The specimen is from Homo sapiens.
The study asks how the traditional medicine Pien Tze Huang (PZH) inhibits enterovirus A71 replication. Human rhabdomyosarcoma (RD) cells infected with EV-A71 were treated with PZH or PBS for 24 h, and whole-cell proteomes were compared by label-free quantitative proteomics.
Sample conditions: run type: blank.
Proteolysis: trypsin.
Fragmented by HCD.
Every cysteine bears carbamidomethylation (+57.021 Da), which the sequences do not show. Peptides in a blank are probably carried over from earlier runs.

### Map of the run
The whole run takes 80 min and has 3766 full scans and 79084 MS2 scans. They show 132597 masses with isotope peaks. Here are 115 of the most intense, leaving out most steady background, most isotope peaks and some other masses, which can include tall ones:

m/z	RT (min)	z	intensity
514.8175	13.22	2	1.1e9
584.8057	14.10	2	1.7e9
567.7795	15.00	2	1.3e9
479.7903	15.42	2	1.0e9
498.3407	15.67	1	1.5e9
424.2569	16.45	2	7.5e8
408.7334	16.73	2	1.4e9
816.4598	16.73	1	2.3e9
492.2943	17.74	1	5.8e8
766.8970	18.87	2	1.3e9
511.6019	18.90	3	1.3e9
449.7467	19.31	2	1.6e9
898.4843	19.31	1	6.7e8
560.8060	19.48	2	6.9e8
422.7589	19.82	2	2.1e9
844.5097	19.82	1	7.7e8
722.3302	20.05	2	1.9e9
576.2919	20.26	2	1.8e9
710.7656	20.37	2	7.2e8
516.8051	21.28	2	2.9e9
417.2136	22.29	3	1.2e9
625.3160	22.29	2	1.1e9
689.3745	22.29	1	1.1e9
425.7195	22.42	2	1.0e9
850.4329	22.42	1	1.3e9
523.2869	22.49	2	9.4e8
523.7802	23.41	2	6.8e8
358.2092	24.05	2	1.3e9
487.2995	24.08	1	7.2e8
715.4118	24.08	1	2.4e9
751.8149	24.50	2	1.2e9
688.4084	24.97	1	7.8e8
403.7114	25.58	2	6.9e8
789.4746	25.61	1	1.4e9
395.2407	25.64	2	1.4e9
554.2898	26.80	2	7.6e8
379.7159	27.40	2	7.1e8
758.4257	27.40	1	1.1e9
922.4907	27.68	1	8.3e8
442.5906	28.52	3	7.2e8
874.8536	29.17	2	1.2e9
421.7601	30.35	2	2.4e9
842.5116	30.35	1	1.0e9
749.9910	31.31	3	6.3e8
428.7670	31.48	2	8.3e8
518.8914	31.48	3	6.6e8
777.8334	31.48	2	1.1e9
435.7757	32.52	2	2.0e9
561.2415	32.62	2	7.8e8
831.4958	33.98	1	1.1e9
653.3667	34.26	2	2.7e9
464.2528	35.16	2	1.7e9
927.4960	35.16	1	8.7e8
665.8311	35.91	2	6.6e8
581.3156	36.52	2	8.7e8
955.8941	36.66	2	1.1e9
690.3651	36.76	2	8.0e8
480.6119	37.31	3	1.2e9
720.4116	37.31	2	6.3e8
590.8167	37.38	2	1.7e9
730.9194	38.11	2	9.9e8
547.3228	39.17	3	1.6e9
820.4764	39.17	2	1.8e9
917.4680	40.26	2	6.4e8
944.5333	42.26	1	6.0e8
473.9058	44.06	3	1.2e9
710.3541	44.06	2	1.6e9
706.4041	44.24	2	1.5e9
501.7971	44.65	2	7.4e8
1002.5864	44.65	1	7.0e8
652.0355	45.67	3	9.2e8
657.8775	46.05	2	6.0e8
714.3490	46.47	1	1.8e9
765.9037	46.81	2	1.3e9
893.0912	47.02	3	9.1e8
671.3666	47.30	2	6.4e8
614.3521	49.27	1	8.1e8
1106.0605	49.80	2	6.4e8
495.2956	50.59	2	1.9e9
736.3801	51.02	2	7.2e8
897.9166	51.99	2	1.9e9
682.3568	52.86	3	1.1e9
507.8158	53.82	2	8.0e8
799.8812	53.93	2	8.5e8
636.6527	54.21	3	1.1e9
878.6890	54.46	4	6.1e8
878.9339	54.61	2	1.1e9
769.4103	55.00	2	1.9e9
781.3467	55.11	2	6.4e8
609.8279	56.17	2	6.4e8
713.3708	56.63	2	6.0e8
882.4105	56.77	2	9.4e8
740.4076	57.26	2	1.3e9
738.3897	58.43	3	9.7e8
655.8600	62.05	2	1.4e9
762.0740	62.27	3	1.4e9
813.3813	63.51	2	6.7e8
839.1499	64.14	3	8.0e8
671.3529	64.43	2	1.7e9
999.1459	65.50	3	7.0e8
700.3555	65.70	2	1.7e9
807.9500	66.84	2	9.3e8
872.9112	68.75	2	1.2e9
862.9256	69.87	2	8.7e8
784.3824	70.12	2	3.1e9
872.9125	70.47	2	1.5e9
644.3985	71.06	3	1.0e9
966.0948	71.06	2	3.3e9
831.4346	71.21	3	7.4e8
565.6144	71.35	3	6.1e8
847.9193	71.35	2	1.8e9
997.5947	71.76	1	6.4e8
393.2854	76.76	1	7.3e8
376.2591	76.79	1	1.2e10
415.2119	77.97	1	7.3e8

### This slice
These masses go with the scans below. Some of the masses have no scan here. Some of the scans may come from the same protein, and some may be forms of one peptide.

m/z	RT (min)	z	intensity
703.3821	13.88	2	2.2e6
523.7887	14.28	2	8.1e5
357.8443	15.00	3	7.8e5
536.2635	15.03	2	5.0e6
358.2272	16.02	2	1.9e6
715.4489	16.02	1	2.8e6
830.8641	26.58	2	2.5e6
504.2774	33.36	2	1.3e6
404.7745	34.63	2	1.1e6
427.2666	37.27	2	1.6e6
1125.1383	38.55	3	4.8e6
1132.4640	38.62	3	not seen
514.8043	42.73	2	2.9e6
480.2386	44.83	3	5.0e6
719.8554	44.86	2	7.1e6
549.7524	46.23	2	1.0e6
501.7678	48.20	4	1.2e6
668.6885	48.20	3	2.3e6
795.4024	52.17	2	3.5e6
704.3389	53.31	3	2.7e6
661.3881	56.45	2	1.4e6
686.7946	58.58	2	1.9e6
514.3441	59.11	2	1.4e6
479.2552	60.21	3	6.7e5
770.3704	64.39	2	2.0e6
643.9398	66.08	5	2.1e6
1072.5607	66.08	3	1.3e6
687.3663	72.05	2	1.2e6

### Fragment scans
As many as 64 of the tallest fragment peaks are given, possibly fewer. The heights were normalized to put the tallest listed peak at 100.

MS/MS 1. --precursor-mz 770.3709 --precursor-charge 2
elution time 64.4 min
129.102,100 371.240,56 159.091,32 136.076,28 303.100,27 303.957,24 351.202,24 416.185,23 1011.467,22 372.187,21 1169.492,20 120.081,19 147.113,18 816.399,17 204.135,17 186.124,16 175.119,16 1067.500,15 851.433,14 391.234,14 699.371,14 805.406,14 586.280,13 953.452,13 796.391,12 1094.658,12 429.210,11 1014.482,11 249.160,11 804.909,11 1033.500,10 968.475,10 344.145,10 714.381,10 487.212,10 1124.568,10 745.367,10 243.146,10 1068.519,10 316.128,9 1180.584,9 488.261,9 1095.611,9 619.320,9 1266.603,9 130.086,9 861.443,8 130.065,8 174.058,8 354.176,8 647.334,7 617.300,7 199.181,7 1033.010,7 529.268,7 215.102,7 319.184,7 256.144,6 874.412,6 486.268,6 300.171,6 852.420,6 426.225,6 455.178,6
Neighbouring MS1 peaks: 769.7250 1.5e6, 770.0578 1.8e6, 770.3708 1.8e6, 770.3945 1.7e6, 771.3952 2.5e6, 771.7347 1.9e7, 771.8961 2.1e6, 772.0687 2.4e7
Sequences that fit:
1. (+42.01)-MELLCHEVDPVR (99%)
Source protein: G1/S-specific cyclin-D2 (CCND2, P30279)
Assignments: 174.06 is b1, 175.12 is y1, 303.10 is b2, 344.15 is internal-EVD, 371.24 is y3, 416.19 is b3, 426.23 is y7 2+, 486.27 is y4, 529.27 is b4, 619.32 is y10 2+, 714.38 is y6, 851.43 is y7, 1011.47 is y8, 1124.57 is y9, 1169.49 is b9

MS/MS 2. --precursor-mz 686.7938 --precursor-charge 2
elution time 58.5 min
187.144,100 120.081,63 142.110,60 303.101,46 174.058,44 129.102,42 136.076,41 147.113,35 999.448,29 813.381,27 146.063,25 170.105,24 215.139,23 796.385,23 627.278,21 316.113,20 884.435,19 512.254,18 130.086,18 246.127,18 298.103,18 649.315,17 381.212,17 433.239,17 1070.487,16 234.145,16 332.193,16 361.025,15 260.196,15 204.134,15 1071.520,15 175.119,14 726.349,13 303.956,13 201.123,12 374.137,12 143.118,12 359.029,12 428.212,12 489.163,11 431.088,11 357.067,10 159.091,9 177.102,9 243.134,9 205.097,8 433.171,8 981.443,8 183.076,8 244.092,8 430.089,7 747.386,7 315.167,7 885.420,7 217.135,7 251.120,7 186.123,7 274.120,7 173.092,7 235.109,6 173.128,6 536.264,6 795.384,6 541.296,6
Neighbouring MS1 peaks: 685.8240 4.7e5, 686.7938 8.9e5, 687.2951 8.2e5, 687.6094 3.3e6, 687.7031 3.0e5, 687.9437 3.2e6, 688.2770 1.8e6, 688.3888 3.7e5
Sequences that fit:
1. (+42.01)-MEADASVDMFSK (99%)
Source protein: Thioredoxin domain-containing protein 9 (TXNDC9, O14530)
Assignments: 120.08 is imm. F, 129.10 is y1-H2O, 130.09 is y1-NH3, 146.06 is a1, 147.11 is y1, 174.06 is b1, 234.15 is y2, 298.10 is internal-EAD-H2O, 303.10 is b2, 316.11 is internal-EAD, 374.14 is b3, 381.21 is y3, 489.16 is b4, 512.25 is y4, 627.28 is y5, 726.35 is y6, 813.38 is y7, 981.44 is y9-H2O, 999.45 is y9, 1070.49 is y10

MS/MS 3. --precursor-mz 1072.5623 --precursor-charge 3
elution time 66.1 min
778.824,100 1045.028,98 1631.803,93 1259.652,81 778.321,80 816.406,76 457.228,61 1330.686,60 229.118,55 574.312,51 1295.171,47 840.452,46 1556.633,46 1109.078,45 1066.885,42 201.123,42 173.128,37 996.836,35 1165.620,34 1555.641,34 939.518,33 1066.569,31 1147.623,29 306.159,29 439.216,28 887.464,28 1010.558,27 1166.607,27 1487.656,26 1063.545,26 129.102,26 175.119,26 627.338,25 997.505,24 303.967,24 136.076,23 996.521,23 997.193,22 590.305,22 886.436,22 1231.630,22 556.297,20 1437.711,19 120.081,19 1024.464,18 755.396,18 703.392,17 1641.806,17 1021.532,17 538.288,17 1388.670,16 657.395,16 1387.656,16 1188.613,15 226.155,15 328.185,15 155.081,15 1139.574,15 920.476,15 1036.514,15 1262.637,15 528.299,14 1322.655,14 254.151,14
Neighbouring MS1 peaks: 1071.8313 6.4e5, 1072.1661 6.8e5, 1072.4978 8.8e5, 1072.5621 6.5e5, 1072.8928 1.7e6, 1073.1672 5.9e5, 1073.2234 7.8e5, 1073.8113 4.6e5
Sequences that fit:
1. EVLDVAAGMIKPGVTTEEIDHAVHLACIAR (99%)
Source protein: Methionine aminopeptidase 1 (METAP1, P53582)
Assignments: 155.08 is internal-PG, 175.12 is y1, 201.12 is a2, 226.16 is internal-KP, 229.12 is b2, 254.15 is internal-PGV, 328.19 is internal-VLD, 439.22 is b4-H2O, 457.23 is b4, 538.29 is b5-H2O, 556.30 is b5, 574.31 is y10 2+, 590.31 is y5, 627.34 is b6, 703.39 is y6, 755.40 is b8, 840.45 is y7, 886.44 is b9, 939.52 is y8, 996.52 is y28 3+, 1010.56 is y9, 1036.51 is y19-NH3 2+, 1045.03 is y19 2+, 1066.57 is precursor-H2O 3+, 1066.89 is precursor-NH3 3+, 1109.08 is y20 2+, 1147.62 is y10, 1165.62 is y21 2+, 1188.61 is b23 2+, 1259.65 is y23 2+, 1262.64 is y11, 1295.17 is y24 2+, 1330.69 is y25 2+

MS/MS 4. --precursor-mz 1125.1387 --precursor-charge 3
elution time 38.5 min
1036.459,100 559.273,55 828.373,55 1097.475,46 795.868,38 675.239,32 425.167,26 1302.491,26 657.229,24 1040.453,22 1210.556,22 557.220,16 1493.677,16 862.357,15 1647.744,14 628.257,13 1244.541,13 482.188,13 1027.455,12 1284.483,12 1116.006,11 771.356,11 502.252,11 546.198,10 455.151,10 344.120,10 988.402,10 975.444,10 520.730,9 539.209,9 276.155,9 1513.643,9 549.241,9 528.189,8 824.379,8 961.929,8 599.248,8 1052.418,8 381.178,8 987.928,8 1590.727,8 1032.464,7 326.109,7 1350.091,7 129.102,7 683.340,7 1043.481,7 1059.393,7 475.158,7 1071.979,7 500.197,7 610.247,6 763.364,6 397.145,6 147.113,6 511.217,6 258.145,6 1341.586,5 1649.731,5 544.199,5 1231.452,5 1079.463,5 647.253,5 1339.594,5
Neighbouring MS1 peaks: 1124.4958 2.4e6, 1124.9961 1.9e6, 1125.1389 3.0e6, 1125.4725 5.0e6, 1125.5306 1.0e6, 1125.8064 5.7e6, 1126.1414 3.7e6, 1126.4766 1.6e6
Sequences that fit:
1. GGGGDMAEPSEAGDAPPDDGPPGELGPDGPDGPEEK (99%)
Source protein: U1 small nuclear ribonucleoprotein 70 kDa (SNRNP70, P08621)
Assignments: 129.10 is y1-H2O, 147.11 is y1, 258.15 is y2-H2O, 276.16 is y2, 326.11 is b5-H2O, 344.12 is b5, 381.18 is internal-DAPP, 425.17 is internal-PPDD, 475.16 is b6, 482.19 is internal-PPDDG, 502.25 is y4, 520.73 is y10 2+, 528.19 is b7-H2O, 539.21 is internal-PDGPDG, 546.20 is b7, 549.24 is y11 2+, 557.22 is internal-PSEAGD, 559.27 is y5, 657.23 is b8-H2O, 675.24 is b8, 771.36 is y7, 795.87 is y16 2+, 824.38 is y17 2+, 828.37 is y8, 987.93 is y20 2+, 1027.46 is y21-H2O 2+, 1036.46 is y21 2+, 1040.45 is y10, 1071.98 is y22 2+, 1079.46 is y11-H2O, 1097.48 is y11, 1210.56 is y12, 1231.45 is b14, 1284.48 is b15-H2O, 1302.49 is b15, 1339.59 is y13, 1350.09 is y28 2+, 1493.68 is y15, 1590.73 is y16, 1647.74 is y17

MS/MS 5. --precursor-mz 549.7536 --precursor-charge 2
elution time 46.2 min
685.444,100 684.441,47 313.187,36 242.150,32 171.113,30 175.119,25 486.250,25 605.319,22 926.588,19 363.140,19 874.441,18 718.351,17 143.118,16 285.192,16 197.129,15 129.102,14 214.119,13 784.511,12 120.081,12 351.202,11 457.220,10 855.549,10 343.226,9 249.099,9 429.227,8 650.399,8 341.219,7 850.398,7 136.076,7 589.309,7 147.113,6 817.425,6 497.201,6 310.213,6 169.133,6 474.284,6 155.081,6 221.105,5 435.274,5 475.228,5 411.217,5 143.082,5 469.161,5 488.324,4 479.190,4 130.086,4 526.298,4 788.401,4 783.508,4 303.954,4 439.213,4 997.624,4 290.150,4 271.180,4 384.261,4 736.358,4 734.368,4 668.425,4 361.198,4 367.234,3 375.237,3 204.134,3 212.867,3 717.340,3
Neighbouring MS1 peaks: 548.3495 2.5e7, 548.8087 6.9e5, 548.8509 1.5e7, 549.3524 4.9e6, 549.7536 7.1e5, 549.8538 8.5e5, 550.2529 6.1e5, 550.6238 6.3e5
Sequences that fit:
1. (-17.03)-QHNMPFWR (90%)
Source protein: Protein phosphatase EYA3 (EYA3, Q99504) (or a close relative)
Assignments: 120.08 is imm. F, 175.12 is y1, 221.11 is a2, 249.10 is b2, 361.20 is y2, 363.14 is b3, 605.32 is y4, 736.36 is y5, 850.40 is y6
Apparently also in the isolation window: VAAAVPVIISR (2+, m/z 548.35): 171.11 is b2, 242.15 is b3, 313.19 is b4, 375.24 is y3, 684.44 is y6, 783.51 is y7

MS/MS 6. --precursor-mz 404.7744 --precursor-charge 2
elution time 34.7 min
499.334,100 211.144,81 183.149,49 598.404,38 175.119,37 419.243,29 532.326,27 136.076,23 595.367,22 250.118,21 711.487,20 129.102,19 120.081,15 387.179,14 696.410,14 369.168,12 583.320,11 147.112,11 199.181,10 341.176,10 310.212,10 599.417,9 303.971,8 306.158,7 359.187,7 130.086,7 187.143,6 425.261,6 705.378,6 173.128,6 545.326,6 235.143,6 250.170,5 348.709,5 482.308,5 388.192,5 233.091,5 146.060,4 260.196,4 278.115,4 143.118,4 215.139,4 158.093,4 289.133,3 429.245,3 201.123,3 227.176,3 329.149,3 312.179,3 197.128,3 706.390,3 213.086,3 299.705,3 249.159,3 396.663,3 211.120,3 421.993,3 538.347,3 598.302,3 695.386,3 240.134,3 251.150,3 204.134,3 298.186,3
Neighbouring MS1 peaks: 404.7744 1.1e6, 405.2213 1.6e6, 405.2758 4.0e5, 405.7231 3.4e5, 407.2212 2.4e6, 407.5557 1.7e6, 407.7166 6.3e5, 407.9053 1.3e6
Sequences that fit: none found

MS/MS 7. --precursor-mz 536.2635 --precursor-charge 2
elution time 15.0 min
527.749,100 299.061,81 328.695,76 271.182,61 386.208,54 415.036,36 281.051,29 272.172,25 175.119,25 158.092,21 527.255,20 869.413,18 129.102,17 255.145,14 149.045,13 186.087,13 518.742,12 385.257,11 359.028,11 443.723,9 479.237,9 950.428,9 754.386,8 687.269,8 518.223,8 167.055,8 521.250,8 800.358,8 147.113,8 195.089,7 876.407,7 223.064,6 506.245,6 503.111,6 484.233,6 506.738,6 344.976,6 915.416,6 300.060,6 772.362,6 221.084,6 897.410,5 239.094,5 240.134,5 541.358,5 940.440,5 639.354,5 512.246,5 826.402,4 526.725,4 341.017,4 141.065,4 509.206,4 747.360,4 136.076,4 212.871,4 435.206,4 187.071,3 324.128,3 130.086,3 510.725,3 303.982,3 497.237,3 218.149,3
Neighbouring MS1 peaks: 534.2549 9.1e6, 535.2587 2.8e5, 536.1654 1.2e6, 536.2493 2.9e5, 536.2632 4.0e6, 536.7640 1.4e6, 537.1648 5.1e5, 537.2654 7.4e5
Sequences that fit:
1. NADDDRIPR (99%)
Source protein: Eukaryotic translation initiation factor 3 subunit A (EIF3A, Q14152)
Assignments: 158.09 is a2, 175.12 is y1, 186.09 is b2, 187.07 is internal-AD, 255.15 is y2-NH3, 271.18 is y4 2+, 272.17 is y2, 328.70 is y5 2+, 385.26 is y3, 386.21 is y6 2+, 435.21 is y7-NH3 2+, 443.72 is y7 2+, 479.24 is y8 2+, 527.26 is precursor-H2O 2+, 527.75 is precursor-NH3 2+, 541.36 is y4, 639.35 is y5-NH3, 687.27 is b6, 754.39 is y6-NH3, 772.36 is a7, 800.36 is b7, 869.41 is y7-NH3, 897.41 is b8, 940.44 is y8-NH3

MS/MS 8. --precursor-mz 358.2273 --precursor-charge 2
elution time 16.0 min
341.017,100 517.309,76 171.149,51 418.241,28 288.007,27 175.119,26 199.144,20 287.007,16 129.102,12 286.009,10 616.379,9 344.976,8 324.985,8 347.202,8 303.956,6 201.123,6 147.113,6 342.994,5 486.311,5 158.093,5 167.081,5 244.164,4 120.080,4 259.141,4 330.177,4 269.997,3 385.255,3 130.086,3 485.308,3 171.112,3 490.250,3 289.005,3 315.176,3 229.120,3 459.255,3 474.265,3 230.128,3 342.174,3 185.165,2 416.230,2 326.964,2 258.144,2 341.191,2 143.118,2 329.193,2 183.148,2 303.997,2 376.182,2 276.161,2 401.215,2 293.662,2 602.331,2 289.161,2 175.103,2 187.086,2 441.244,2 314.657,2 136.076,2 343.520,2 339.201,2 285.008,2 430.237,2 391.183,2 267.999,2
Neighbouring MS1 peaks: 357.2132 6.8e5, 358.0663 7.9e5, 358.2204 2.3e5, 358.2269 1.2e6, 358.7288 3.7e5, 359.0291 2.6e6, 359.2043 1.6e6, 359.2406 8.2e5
Sequences that fit:
1. VVVAATR (99%)
Source protein: Nicastrin (NCSTN, Q92542)
Assignments: 143.12 is internal-VA-CO, 158.09 is y1-NH3, 171.11 is internal-VA, 171.15 is a2, 175.12 is y1, 199.14 is b2, 259.14 is y2-NH3, 329.19 is y3-H2O, 330.18 is y3-NH3, 347.20 is y3, 401.22 is y4-NH3, 418.24 is y4, 517.31 is y5, 616.38 is y6

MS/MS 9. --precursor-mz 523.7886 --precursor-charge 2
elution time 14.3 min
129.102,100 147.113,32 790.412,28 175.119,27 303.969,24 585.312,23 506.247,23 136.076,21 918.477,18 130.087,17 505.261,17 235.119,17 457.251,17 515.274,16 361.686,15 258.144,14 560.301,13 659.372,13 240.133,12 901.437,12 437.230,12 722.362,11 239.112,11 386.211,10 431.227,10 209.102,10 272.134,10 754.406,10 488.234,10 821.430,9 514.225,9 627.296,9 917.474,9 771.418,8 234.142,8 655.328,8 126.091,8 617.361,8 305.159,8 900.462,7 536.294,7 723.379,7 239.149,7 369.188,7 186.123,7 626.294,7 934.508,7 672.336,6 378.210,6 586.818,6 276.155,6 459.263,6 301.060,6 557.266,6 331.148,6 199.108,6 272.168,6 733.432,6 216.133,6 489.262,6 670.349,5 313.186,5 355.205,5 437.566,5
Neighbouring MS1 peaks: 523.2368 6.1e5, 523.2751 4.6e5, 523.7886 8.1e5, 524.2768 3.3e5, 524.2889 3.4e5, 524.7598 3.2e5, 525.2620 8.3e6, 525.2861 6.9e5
Sequences that fit:
1. KQMVANVEK (99%)
Source protein: Vesicle transport through interaction with t-SNAREs homolog 1A (VTI1A, Q96AJ9)
Assignments: 129.10 is y1-H2O, 130.09 is y1-NH3, 147.11 is y1, 239.15 is b2-H2O, 240.13 is b2-NH3, 258.14 is y2-H2O, 276.16 is y2, 386.21 is b7 2+, 489.26 is y4, 515.27 is precursor-NH3 2+, 560.30 is y5, 655.33 is b6-NH3, 659.37 is y6, 771.42 is b7, 790.41 is y7, 900.46 is b8, 901.44 is y8-NH3, 918.48 is y8

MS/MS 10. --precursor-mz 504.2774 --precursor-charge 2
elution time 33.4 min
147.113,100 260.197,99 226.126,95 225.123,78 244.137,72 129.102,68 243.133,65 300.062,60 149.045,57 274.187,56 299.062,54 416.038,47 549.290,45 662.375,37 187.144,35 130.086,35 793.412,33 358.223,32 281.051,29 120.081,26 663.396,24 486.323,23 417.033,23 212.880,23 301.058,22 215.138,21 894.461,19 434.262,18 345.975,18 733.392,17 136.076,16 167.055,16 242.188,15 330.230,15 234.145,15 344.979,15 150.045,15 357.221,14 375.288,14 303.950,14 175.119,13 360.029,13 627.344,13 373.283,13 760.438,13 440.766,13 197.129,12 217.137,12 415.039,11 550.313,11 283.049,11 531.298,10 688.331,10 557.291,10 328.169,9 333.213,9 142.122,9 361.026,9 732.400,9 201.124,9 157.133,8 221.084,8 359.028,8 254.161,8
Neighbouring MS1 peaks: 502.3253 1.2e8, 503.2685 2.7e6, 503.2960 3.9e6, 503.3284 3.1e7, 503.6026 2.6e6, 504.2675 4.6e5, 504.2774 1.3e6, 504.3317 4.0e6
Sequences that fit:
1. LTMLN(+0.98)TVSK (99%)
Source protein: Endophilin-A2 (SH3GL1, Q99961)
Assignments: 129.10 is y1-H2O, 130.09 is y1-NH3, 147.11 is y1, 187.14 is a2, 197.13 is b2-H2O, 215.14 is b2, 234.15 is y2, 328.17 is b3-H2O, 333.21 is y3, 434.26 is y4, 549.29 is y5, 662.38 is y6, 793.41 is y7, 894.46 is y8

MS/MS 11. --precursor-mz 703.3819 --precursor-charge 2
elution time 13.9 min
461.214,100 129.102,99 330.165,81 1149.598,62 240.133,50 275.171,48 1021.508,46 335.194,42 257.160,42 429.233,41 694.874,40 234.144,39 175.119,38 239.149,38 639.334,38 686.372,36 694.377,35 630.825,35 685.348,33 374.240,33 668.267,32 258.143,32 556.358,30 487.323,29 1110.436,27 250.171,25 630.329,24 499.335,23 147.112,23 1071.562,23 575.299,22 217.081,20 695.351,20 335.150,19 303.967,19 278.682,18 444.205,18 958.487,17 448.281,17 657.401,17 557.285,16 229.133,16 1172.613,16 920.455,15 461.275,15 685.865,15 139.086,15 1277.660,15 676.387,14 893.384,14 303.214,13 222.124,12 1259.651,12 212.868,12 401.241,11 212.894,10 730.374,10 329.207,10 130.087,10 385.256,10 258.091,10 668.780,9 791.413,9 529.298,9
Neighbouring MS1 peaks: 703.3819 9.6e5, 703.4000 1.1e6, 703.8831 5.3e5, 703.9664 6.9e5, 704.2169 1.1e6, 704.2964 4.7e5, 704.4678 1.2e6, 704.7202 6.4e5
Sequences that fit:
1. KQKTEDEVLTSK (99%)
Source protein: Telomerase RNA component interacting RNase (TRIR, Q9BQ61)
Assignments: 129.10 is y1-H2O, 130.09 is y1-NH3, 147.11 is y1, 234.14 is y2, 239.15 is b2-H2O, 240.13 is b2-NH3, 257.16 is b2, 335.19 is y3, 385.26 is b3, 401.24 is internal-VLTS, 448.28 is y4, 575.30 is y10 2+, 630.33 is b11 2+, 630.83 is y11-NH3 2+, 639.33 is y11 2+, 676.39 is y6, 694.38 is precursor-H2O 2+, 694.87 is precursor-NH3 2+, 730.37 is b6, 791.41 is y7, 920.46 is y8, 958.49 is b8, 1021.51 is y9, 1071.56 is b9, 1149.60 is y10, 1172.61 is b10, 1259.65 is b11, 1277.66 is y11

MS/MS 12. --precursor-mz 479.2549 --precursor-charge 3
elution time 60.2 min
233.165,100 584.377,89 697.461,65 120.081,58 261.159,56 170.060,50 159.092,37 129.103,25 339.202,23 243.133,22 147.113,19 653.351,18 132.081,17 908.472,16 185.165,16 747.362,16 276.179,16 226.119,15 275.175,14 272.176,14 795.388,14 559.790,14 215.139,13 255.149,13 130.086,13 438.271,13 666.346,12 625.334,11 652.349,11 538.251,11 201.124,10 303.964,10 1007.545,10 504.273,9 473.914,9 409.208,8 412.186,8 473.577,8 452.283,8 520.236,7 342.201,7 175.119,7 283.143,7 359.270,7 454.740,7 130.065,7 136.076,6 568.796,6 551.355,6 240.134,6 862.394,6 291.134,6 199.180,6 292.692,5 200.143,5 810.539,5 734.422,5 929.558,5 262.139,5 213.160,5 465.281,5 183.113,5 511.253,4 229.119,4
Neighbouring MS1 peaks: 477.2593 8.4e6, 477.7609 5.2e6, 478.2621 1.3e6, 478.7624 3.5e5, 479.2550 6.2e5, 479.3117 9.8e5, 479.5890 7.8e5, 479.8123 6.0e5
Sequences that fit:
1. WLEVLEKEFDK (99%)
Source protein: Golgi-associated PDZ and coiled-coil motif-containing protein (GOPC, Q9HD26)
Assignments: 120.08 is imm. F, 129.10 is y1-H2O, 130.09 is y1-NH3, 147.11 is y1, 159.09 is imm. W, 262.14 is y2, 272.18 is a2, 342.20 is internal-LEV, 409.21 is y3, 454.74 is y7 2+, 473.58 is precursor-NH3 3+, 473.91 is precursor-NH3 3+ 13C, 504.27 is y8 2+, 520.24 is y4-H2O, 538.25 is y4, 559.79 is y9-H2O 2+, 568.80 is y9 2+, 625.33 is y10 2+, 666.35 is y5, 795.39 is y6, 908.47 is y7, 1007.55 is y8

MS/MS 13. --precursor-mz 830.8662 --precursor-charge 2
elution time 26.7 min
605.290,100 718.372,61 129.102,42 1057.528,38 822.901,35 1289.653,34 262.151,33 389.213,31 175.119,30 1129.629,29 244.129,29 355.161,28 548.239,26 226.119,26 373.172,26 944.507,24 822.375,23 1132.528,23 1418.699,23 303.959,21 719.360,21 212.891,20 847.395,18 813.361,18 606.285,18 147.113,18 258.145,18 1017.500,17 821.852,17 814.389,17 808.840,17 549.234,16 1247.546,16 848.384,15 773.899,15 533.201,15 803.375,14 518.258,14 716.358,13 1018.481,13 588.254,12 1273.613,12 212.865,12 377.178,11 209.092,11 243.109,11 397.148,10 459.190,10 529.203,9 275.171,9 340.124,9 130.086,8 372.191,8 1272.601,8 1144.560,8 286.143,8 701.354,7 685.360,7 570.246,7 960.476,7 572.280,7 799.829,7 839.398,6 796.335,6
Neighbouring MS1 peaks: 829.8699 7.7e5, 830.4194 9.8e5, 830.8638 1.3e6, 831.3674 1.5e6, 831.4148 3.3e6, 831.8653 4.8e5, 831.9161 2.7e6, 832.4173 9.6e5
Sequences that fit:
1. GGGGGQDN(+0.98)GLEGLGNDSR (95%)
Source protein: U1 small nuclear ribonucleoprotein 70 kDa (SNRNP70, P08621)
Assignments: 175.12 is y1, 262.15 is y2, 377.18 is y3, 397.15 is b6-NH3, 529.20 is b7, 548.24 is y5, 796.34 is b10-H2O, 821.85 is precursor-H2O 2+, 847.40 is y8, 960.48 is y9, 1017.50 is y10, 1132.53 is y11, 1247.55 is y12

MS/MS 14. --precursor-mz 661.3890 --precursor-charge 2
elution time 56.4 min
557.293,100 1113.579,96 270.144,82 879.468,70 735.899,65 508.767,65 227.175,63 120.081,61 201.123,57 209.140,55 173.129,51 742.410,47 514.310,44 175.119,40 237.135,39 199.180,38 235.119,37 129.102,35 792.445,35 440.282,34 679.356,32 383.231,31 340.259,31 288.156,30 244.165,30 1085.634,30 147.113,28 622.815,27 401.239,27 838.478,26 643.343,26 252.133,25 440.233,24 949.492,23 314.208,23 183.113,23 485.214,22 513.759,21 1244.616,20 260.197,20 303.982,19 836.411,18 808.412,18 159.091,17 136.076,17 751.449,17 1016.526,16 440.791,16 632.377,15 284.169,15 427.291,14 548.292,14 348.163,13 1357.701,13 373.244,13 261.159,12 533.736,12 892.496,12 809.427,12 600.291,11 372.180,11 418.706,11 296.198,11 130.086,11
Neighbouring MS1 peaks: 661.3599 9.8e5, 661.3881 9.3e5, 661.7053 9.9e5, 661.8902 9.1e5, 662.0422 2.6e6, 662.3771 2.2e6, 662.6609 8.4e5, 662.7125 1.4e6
Sequences that fit:
1. HVEWVNALILK (90%)
Source protein: CMP-N-acetylneuraminate-poly-alpha-2,8-sialyltransferase (ST8SIA4, Q92187)
Assignments: 129.10 is y1-H2O, 130.09 is y1-NH3, 147.11 is y1, 159.09 is imm. W, 209.14 is a2, 237.14 is b2, 260.20 is y2, 348.16 is b3-H2O, 418.71 is b7 2+, 808.41 is a7, 836.41 is b7, 949.49 is b8, 1085.63 is y9
Apparently also in the isolation window: LSSLIILMPHHVEPLER (3+, m/z 662.04): 175.12 is y1, 201.12 is b2, 288.16 is b3, 401.24 is b4, 643.34 is y5, 742.41 is y6, 879.47 is y7, 1016.53 is y8, 1113.58 is y9, 1244.62 is y10, 1357.70 is y11

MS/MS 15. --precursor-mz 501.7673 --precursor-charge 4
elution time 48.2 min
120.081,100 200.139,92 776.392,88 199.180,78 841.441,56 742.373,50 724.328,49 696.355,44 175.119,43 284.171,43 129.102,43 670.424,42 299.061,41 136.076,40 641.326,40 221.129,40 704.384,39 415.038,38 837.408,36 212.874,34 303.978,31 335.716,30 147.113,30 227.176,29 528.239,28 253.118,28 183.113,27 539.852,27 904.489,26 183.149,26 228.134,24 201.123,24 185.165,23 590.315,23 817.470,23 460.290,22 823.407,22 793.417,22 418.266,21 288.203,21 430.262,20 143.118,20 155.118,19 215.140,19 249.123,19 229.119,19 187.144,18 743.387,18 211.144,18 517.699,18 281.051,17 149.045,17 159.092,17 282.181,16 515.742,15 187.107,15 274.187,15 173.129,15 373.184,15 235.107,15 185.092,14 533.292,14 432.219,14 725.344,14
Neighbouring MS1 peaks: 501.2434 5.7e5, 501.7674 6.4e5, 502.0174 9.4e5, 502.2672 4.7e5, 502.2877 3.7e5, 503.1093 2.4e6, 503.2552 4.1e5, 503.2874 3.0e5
Sequences that fit:
1. NLLSEHEQLVVTLEDHK (99%)
Source protein: Golgi integral membrane protein 4 (GOLIM4, O00461)
Assignments: 129.10 is y1-H2O, 147.11 is y1, 200.14 is a2, 228.13 is b2, 284.17 is y2, 528.24 is y4, 641.33 is y5, 725.34 is y6-NH3, 742.37 is y6, 841.44 is y7

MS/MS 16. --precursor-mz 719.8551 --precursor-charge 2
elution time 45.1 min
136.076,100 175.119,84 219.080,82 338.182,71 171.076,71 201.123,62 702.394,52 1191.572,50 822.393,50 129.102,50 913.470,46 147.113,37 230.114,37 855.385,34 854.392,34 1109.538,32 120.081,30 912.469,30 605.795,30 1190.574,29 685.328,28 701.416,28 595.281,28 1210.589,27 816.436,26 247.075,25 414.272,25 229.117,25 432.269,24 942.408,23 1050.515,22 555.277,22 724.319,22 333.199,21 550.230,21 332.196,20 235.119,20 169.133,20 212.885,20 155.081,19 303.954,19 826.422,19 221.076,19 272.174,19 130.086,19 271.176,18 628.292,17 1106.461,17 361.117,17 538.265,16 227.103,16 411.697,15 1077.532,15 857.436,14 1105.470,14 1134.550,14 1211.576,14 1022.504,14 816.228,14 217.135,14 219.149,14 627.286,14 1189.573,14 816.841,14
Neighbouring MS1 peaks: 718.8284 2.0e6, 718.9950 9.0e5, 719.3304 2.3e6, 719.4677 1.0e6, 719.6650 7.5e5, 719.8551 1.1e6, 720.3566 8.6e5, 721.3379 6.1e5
Sequences that fit:
1. DITSSIHFEAYR (99%)
Source protein: Septin-9 (SEPTIN9, Q9UHD8)
Assignments: 120.08 is imm. F, 136.08 is imm. Y, 175.12 is y1, 201.12 is a2, 229.12 is b2, 338.18 is y2, 411.70 is y6 2+, 538.27 is y4, 555.28 is y9 2+, 605.80 is y10 2+, 685.33 is y5, 822.39 is y6, 1022.50 is y8, 1109.54 is y9, 1210.59 is y10

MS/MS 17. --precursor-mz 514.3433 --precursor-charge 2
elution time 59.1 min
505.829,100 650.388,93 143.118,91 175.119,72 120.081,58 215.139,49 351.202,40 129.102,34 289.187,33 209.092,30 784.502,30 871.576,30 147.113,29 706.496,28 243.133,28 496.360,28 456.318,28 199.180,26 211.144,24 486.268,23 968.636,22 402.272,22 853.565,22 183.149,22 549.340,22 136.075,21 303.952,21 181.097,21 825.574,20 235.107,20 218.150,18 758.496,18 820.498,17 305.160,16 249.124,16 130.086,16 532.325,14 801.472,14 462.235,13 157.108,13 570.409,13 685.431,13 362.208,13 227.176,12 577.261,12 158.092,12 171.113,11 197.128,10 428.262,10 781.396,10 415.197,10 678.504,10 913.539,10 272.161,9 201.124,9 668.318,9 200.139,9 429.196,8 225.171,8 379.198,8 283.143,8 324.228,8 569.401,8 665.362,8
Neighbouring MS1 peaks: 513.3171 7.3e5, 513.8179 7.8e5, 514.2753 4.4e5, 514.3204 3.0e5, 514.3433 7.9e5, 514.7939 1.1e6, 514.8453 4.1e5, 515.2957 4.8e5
Sequences that fit:
1. RLLLPLFR (99%)
Source protein: N-terminal Xaa-Pro-Lys N-methyltransferase 1 (NTMT1, Q9BV86)
Assignments: 120.08 is imm. F, 157.11 is y1-H2O, 158.09 is y1-NH3, 175.12 is y1, 305.16 is y2-NH3, 324.23 is internal-LLP, 496.36 is b4, 505.83 is precursor-NH3 2+, 532.33 is y4, 678.50 is a6, 706.50 is b6, 758.50 is y6, 825.57 is a7, 853.57 is b7, 871.58 is y7

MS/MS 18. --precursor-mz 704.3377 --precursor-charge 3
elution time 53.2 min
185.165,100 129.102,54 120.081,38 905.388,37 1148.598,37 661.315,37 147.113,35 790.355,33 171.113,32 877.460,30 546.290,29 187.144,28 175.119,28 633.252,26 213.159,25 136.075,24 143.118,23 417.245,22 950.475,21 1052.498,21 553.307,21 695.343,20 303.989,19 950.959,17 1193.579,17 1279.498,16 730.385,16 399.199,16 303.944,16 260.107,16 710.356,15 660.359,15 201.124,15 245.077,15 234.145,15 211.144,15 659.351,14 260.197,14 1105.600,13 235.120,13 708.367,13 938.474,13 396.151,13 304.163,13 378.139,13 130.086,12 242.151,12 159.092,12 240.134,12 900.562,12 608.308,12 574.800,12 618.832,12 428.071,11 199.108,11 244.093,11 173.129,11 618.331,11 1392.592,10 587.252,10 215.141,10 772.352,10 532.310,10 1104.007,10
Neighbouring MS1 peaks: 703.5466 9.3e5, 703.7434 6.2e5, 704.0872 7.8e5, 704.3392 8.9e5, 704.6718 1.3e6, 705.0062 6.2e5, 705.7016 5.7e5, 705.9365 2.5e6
Sequences that fit:
1. VAMEDYKDNPAFAFLHDK (90%)
Source protein: SURP and G-patch domain-containing protein 1 (SUGP1, Q8IWZ8)
Assignments: 120.08 is imm. F, 129.10 is y1-H2O, 130.09 is y1-NH3, 136.08 is imm. Y, 143.12 is a2, 147.11 is y1, 171.11 is b2, 399.20 is y3, 659.35 is y5, 730.39 is y6, 877.46 is y7

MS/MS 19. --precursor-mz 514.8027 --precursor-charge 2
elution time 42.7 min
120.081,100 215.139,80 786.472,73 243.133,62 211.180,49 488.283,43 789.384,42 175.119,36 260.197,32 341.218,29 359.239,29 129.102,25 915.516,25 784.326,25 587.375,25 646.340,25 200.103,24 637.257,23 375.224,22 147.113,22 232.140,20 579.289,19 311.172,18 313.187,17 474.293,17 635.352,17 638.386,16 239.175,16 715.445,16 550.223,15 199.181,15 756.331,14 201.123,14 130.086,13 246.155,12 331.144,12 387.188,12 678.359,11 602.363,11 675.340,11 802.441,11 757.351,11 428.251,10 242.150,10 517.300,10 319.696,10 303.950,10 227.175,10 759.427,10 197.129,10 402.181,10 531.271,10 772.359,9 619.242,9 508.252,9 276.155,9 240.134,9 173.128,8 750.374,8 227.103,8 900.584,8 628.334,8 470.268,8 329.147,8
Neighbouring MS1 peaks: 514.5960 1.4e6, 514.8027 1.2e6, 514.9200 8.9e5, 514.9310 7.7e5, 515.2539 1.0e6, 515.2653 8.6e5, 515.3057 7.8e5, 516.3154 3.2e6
Sequences that fit:
1. LEAQLVDLK (99%)
Source protein: Golgi-associated PDZ and coiled-coil motif-containing protein (GOPC, Q9HD26)
Assignments: 129.10 is y1-H2O, 130.09 is y1-NH3, 147.11 is y1, 215.14 is a2, 243.13 is b2, 260.20 is y2, 329.15 is internal-EAQ, 341.22 is internal-QLV, 375.22 is y3, 474.29 is y4, 587.38 is y5, 786.47 is y7, 915.52 is y8
Apparently also in the isolation window: GAALITAVGVR (2+, m/z 514.32): 175.12 is y1, 200.10 is b3, 313.19 is b4, 602.36 is y6, 715.45 is y7

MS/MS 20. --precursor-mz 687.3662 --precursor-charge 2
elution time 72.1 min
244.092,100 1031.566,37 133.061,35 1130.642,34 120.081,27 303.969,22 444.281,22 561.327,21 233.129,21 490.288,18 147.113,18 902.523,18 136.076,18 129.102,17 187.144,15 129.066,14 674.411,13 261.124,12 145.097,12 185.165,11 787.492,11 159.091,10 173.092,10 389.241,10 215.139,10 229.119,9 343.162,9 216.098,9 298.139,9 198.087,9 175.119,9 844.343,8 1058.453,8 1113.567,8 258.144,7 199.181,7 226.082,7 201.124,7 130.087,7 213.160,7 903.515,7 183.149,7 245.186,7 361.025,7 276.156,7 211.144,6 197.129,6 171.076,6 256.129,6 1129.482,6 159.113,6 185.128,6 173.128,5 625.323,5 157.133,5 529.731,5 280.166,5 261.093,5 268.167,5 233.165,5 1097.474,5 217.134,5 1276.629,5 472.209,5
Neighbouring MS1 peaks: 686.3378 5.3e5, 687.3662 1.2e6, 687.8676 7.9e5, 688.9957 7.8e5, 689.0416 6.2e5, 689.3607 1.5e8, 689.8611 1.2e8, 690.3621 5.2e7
Sequences that fit:
1. N(+0.98)QVEDLLATLEK (95%)
Source protein: Nicastrin (NCSTN, Q92542)
Assignments: 129.10 is y1-H2O, 130.09 is y1-NH3, 145.10 is internal-AT-CO, 147.11 is y1, 157.13 is internal-LA-CO, 173.09 is internal-AT, 185.13 is internal-LA, 187.14 is internal-TL-CO, 197.13 is internal-TL-H2O, 201.12 is internal-VE-CO, 215.14 is internal-TL, 216.10 is a2, 226.08 is b2-H2O, 229.12 is internal-VE, 244.09 is b2, 258.14 is y2-H2O, 276.16 is y2, 343.16 is b3, 389.24 is y3, 472.21 is b4, 490.29 is y4, 561.33 is y5, 674.41 is y6, 787.49 is y7, 902.52 is y8, 1031.57 is y9, 1130.64 is y10

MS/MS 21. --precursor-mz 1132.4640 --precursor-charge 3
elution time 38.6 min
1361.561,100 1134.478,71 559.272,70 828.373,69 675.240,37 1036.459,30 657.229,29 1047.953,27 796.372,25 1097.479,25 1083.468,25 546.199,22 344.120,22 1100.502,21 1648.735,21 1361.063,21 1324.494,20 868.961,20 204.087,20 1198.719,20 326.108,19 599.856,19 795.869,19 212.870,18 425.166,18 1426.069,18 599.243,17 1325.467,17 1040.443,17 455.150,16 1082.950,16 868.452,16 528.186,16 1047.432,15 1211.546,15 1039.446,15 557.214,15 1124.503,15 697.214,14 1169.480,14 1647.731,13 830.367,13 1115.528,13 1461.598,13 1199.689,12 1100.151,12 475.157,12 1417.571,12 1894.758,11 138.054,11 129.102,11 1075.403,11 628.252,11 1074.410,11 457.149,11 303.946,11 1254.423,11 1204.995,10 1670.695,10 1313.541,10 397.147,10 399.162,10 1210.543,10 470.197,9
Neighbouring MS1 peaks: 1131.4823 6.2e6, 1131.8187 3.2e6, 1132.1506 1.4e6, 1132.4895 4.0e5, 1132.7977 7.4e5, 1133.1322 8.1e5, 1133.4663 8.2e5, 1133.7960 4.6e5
Sequences that fit:
1. GGGGDMAEPSEAGDAPPDDGPPGELGPDGPDGPEEK with a sodium ion in place of a proton (+21.982 Da) (unlocalised) (40%)
Source protein: U1 small nuclear ribonucleoprotein 70 kDa (SNRNP70, P08621), if the peptide is right
Assignments: 129.10 is y1-H2O, 326.11 is b5-H2O, 344.12 is b5, 425.17 is internal-PPDD, 457.15 is b6-H2O, 475.16 is b6, 528.19 is b7-H2O, 546.20 is b7, 559.27 is y5, 657.23 is b8-H2O, 675.24 is b8, 795.87 is y16 2+, 796.37 is y16 2+ 13C, 828.37 is y8, 1036.46 is y21 2+, 1040.44 is y10, 1097.48 is y11, 1210.54 is y12, 1324.49 is b15, 1361.06 is y28 2+, 1647.73 is y17, 1648.74 is y17 13C

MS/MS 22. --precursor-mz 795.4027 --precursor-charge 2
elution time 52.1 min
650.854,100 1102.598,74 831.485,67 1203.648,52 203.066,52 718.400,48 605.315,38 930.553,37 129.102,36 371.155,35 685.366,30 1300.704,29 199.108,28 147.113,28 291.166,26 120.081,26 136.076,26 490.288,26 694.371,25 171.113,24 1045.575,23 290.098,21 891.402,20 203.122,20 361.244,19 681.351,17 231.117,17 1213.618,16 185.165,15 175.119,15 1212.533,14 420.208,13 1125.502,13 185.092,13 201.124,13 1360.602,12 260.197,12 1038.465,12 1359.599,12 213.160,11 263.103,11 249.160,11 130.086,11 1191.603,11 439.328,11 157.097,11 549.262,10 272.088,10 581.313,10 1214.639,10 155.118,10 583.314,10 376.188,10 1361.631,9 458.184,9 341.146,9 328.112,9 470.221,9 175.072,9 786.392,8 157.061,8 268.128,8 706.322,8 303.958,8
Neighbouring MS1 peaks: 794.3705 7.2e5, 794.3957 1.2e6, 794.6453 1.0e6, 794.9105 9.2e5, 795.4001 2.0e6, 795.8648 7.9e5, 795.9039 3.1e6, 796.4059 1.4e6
Sequences that fit:
1. SDSPTGDVLLDETLK (99%)
Source protein: Golgi phosphoprotein 3-like (GOLPH3L, Q9H4A5)
Assignments: 129.10 is y1-H2O, 130.09 is y1-NH3, 147.11 is y1, 157.10 is internal-SP-CO, 171.11 is internal-PT-CO, 175.07 is a2, 185.09 is internal-SP, 185.17 is internal-VL-CO, 199.11 is internal-PT, 203.07 is b2, 213.16 is internal-VL, 260.20 is y2, 272.09 is b3-H2O, 290.10 is b3, 361.24 is y3, 371.16 is internal-PTGD, 470.22 is internal-PTGDV, 490.29 is y4, 605.32 is y5, 650.85 is y12 2+, 685.37 is y13-H2O 2+, 694.37 is y13 2+, 718.40 is y6, 786.39 is precursor-H2O 2+, 831.49 is y7, 930.55 is y8, 1045.58 is y9, 1102.60 is y10, 1203.65 is y11, 1300.70 is y12

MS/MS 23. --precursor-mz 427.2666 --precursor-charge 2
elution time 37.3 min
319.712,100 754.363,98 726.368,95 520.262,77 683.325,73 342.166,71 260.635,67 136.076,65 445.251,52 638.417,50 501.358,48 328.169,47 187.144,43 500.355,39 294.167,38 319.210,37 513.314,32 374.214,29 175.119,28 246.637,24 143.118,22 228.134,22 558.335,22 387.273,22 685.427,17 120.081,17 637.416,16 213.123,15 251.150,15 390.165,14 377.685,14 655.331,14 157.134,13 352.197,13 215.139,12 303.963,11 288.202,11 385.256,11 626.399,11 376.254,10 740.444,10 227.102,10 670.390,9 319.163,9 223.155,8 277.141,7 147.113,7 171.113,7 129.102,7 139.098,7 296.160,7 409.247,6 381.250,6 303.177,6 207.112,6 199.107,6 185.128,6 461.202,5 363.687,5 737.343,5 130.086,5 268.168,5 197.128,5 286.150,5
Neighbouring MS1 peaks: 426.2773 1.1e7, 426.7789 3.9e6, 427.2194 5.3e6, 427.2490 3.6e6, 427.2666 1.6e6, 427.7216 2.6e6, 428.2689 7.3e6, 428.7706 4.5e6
Sequences that fit:
1. LNIGPAIR (90%)
Source protein: Protein boule-like (BOLL, Q8N9W6)
Assignments: 175.12 is y1, 228.13 is b2, 288.20 is y2, 513.31 is y5, 626.40 is y6, 740.44 is y7

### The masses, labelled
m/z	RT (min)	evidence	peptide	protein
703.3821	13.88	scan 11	KQKTEDEVLTSK	TRIR
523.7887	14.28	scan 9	KQMVANVEK	VTI1A
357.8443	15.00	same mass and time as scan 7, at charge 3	NADDDRIPR	EIF3A
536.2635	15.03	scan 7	NADDDRIPR	EIF3A
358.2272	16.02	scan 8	VVVAATR	NCSTN
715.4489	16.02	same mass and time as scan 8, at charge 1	VVVAATR	NCSTN
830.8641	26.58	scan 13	GGGGGQDN(+0.98)GLEGLGNDSR	SNRNP70
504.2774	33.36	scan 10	LTMLN(+0.98)TVSK	SH3GL1
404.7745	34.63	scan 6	no label	-
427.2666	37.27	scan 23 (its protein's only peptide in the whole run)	LNIGPAIR	BOLL (rests on one peptide)
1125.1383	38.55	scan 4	GGGGDMAEPSEAGDAPPDDGPPGELGPDGPDGPEEK	SNRNP70
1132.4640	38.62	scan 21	GGGGDMAEPSEAGDAPPDDGPPGELGPDGPDGPEEK plus a sodium ion in place of a proton (+21.982 Da), site not determined (only a guess)	SNRNP70, if the peptide is right
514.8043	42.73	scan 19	LEAQLVDLK	GOPC
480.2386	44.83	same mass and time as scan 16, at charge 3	DITSSIHFEAYR	SEPTIN9
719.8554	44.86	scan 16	DITSSIHFEAYR	SEPTIN9
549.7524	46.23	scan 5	(-17.03)-QHNMPFWR	EYA3 (or a close relative)
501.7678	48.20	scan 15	NLLSEHEQLVVTLEDHK	GOLIM4
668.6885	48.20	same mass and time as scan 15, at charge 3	NLLSEHEQLVVTLEDHK	GOLIM4
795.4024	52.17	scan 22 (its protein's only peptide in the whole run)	SDSPTGDVLLDETLK	GOLPH3L (rests on one peptide)
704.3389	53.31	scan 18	VAMEDYKDNPAFAFLHDK	SUGP1
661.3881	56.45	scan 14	HVEWVNALILK	ST8SIA4
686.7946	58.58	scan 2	(+42.01)-MEADASVDMFSK	TXNDC9
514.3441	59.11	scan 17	RLLLPLFR	NTMT1
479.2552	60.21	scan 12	WLEVLEKEFDK	GOPC
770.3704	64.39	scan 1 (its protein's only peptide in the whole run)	(+42.01)-MELLCHEVDPVR	CCND2 (rests on one peptide)
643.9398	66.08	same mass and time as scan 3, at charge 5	EVLDVAAGMIKPGVTTEEIDHAVHLACIAR	METAP1
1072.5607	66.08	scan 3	EVLDVAAGMIKPGVTTEEIDHAVHLACIAR	METAP1
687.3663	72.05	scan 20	N(+0.98)QVEDLLATLEK	NCSTN

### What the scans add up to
- Scans 4 and 13: 2 peptides of U1 small nuclear ribonucleoprotein 70 kDa (SNRNP70, P08621). These scans cover residues 311-346 and 394-411 of its 437 residues. Scan 21 may belong here too.
- Scans 8 and 20: 2 peptides of Nicastrin (NCSTN, Q92542). These scans cover residues 275-281 and 392-403 of its 709 residues.
- Scans 12 and 19: 2 peptides of Golgi-associated PDZ and coiled-coil motif-containing protein (GOPC, Q9HD26). These scans cover residues 33-43 and 94-102 of its 462 residues.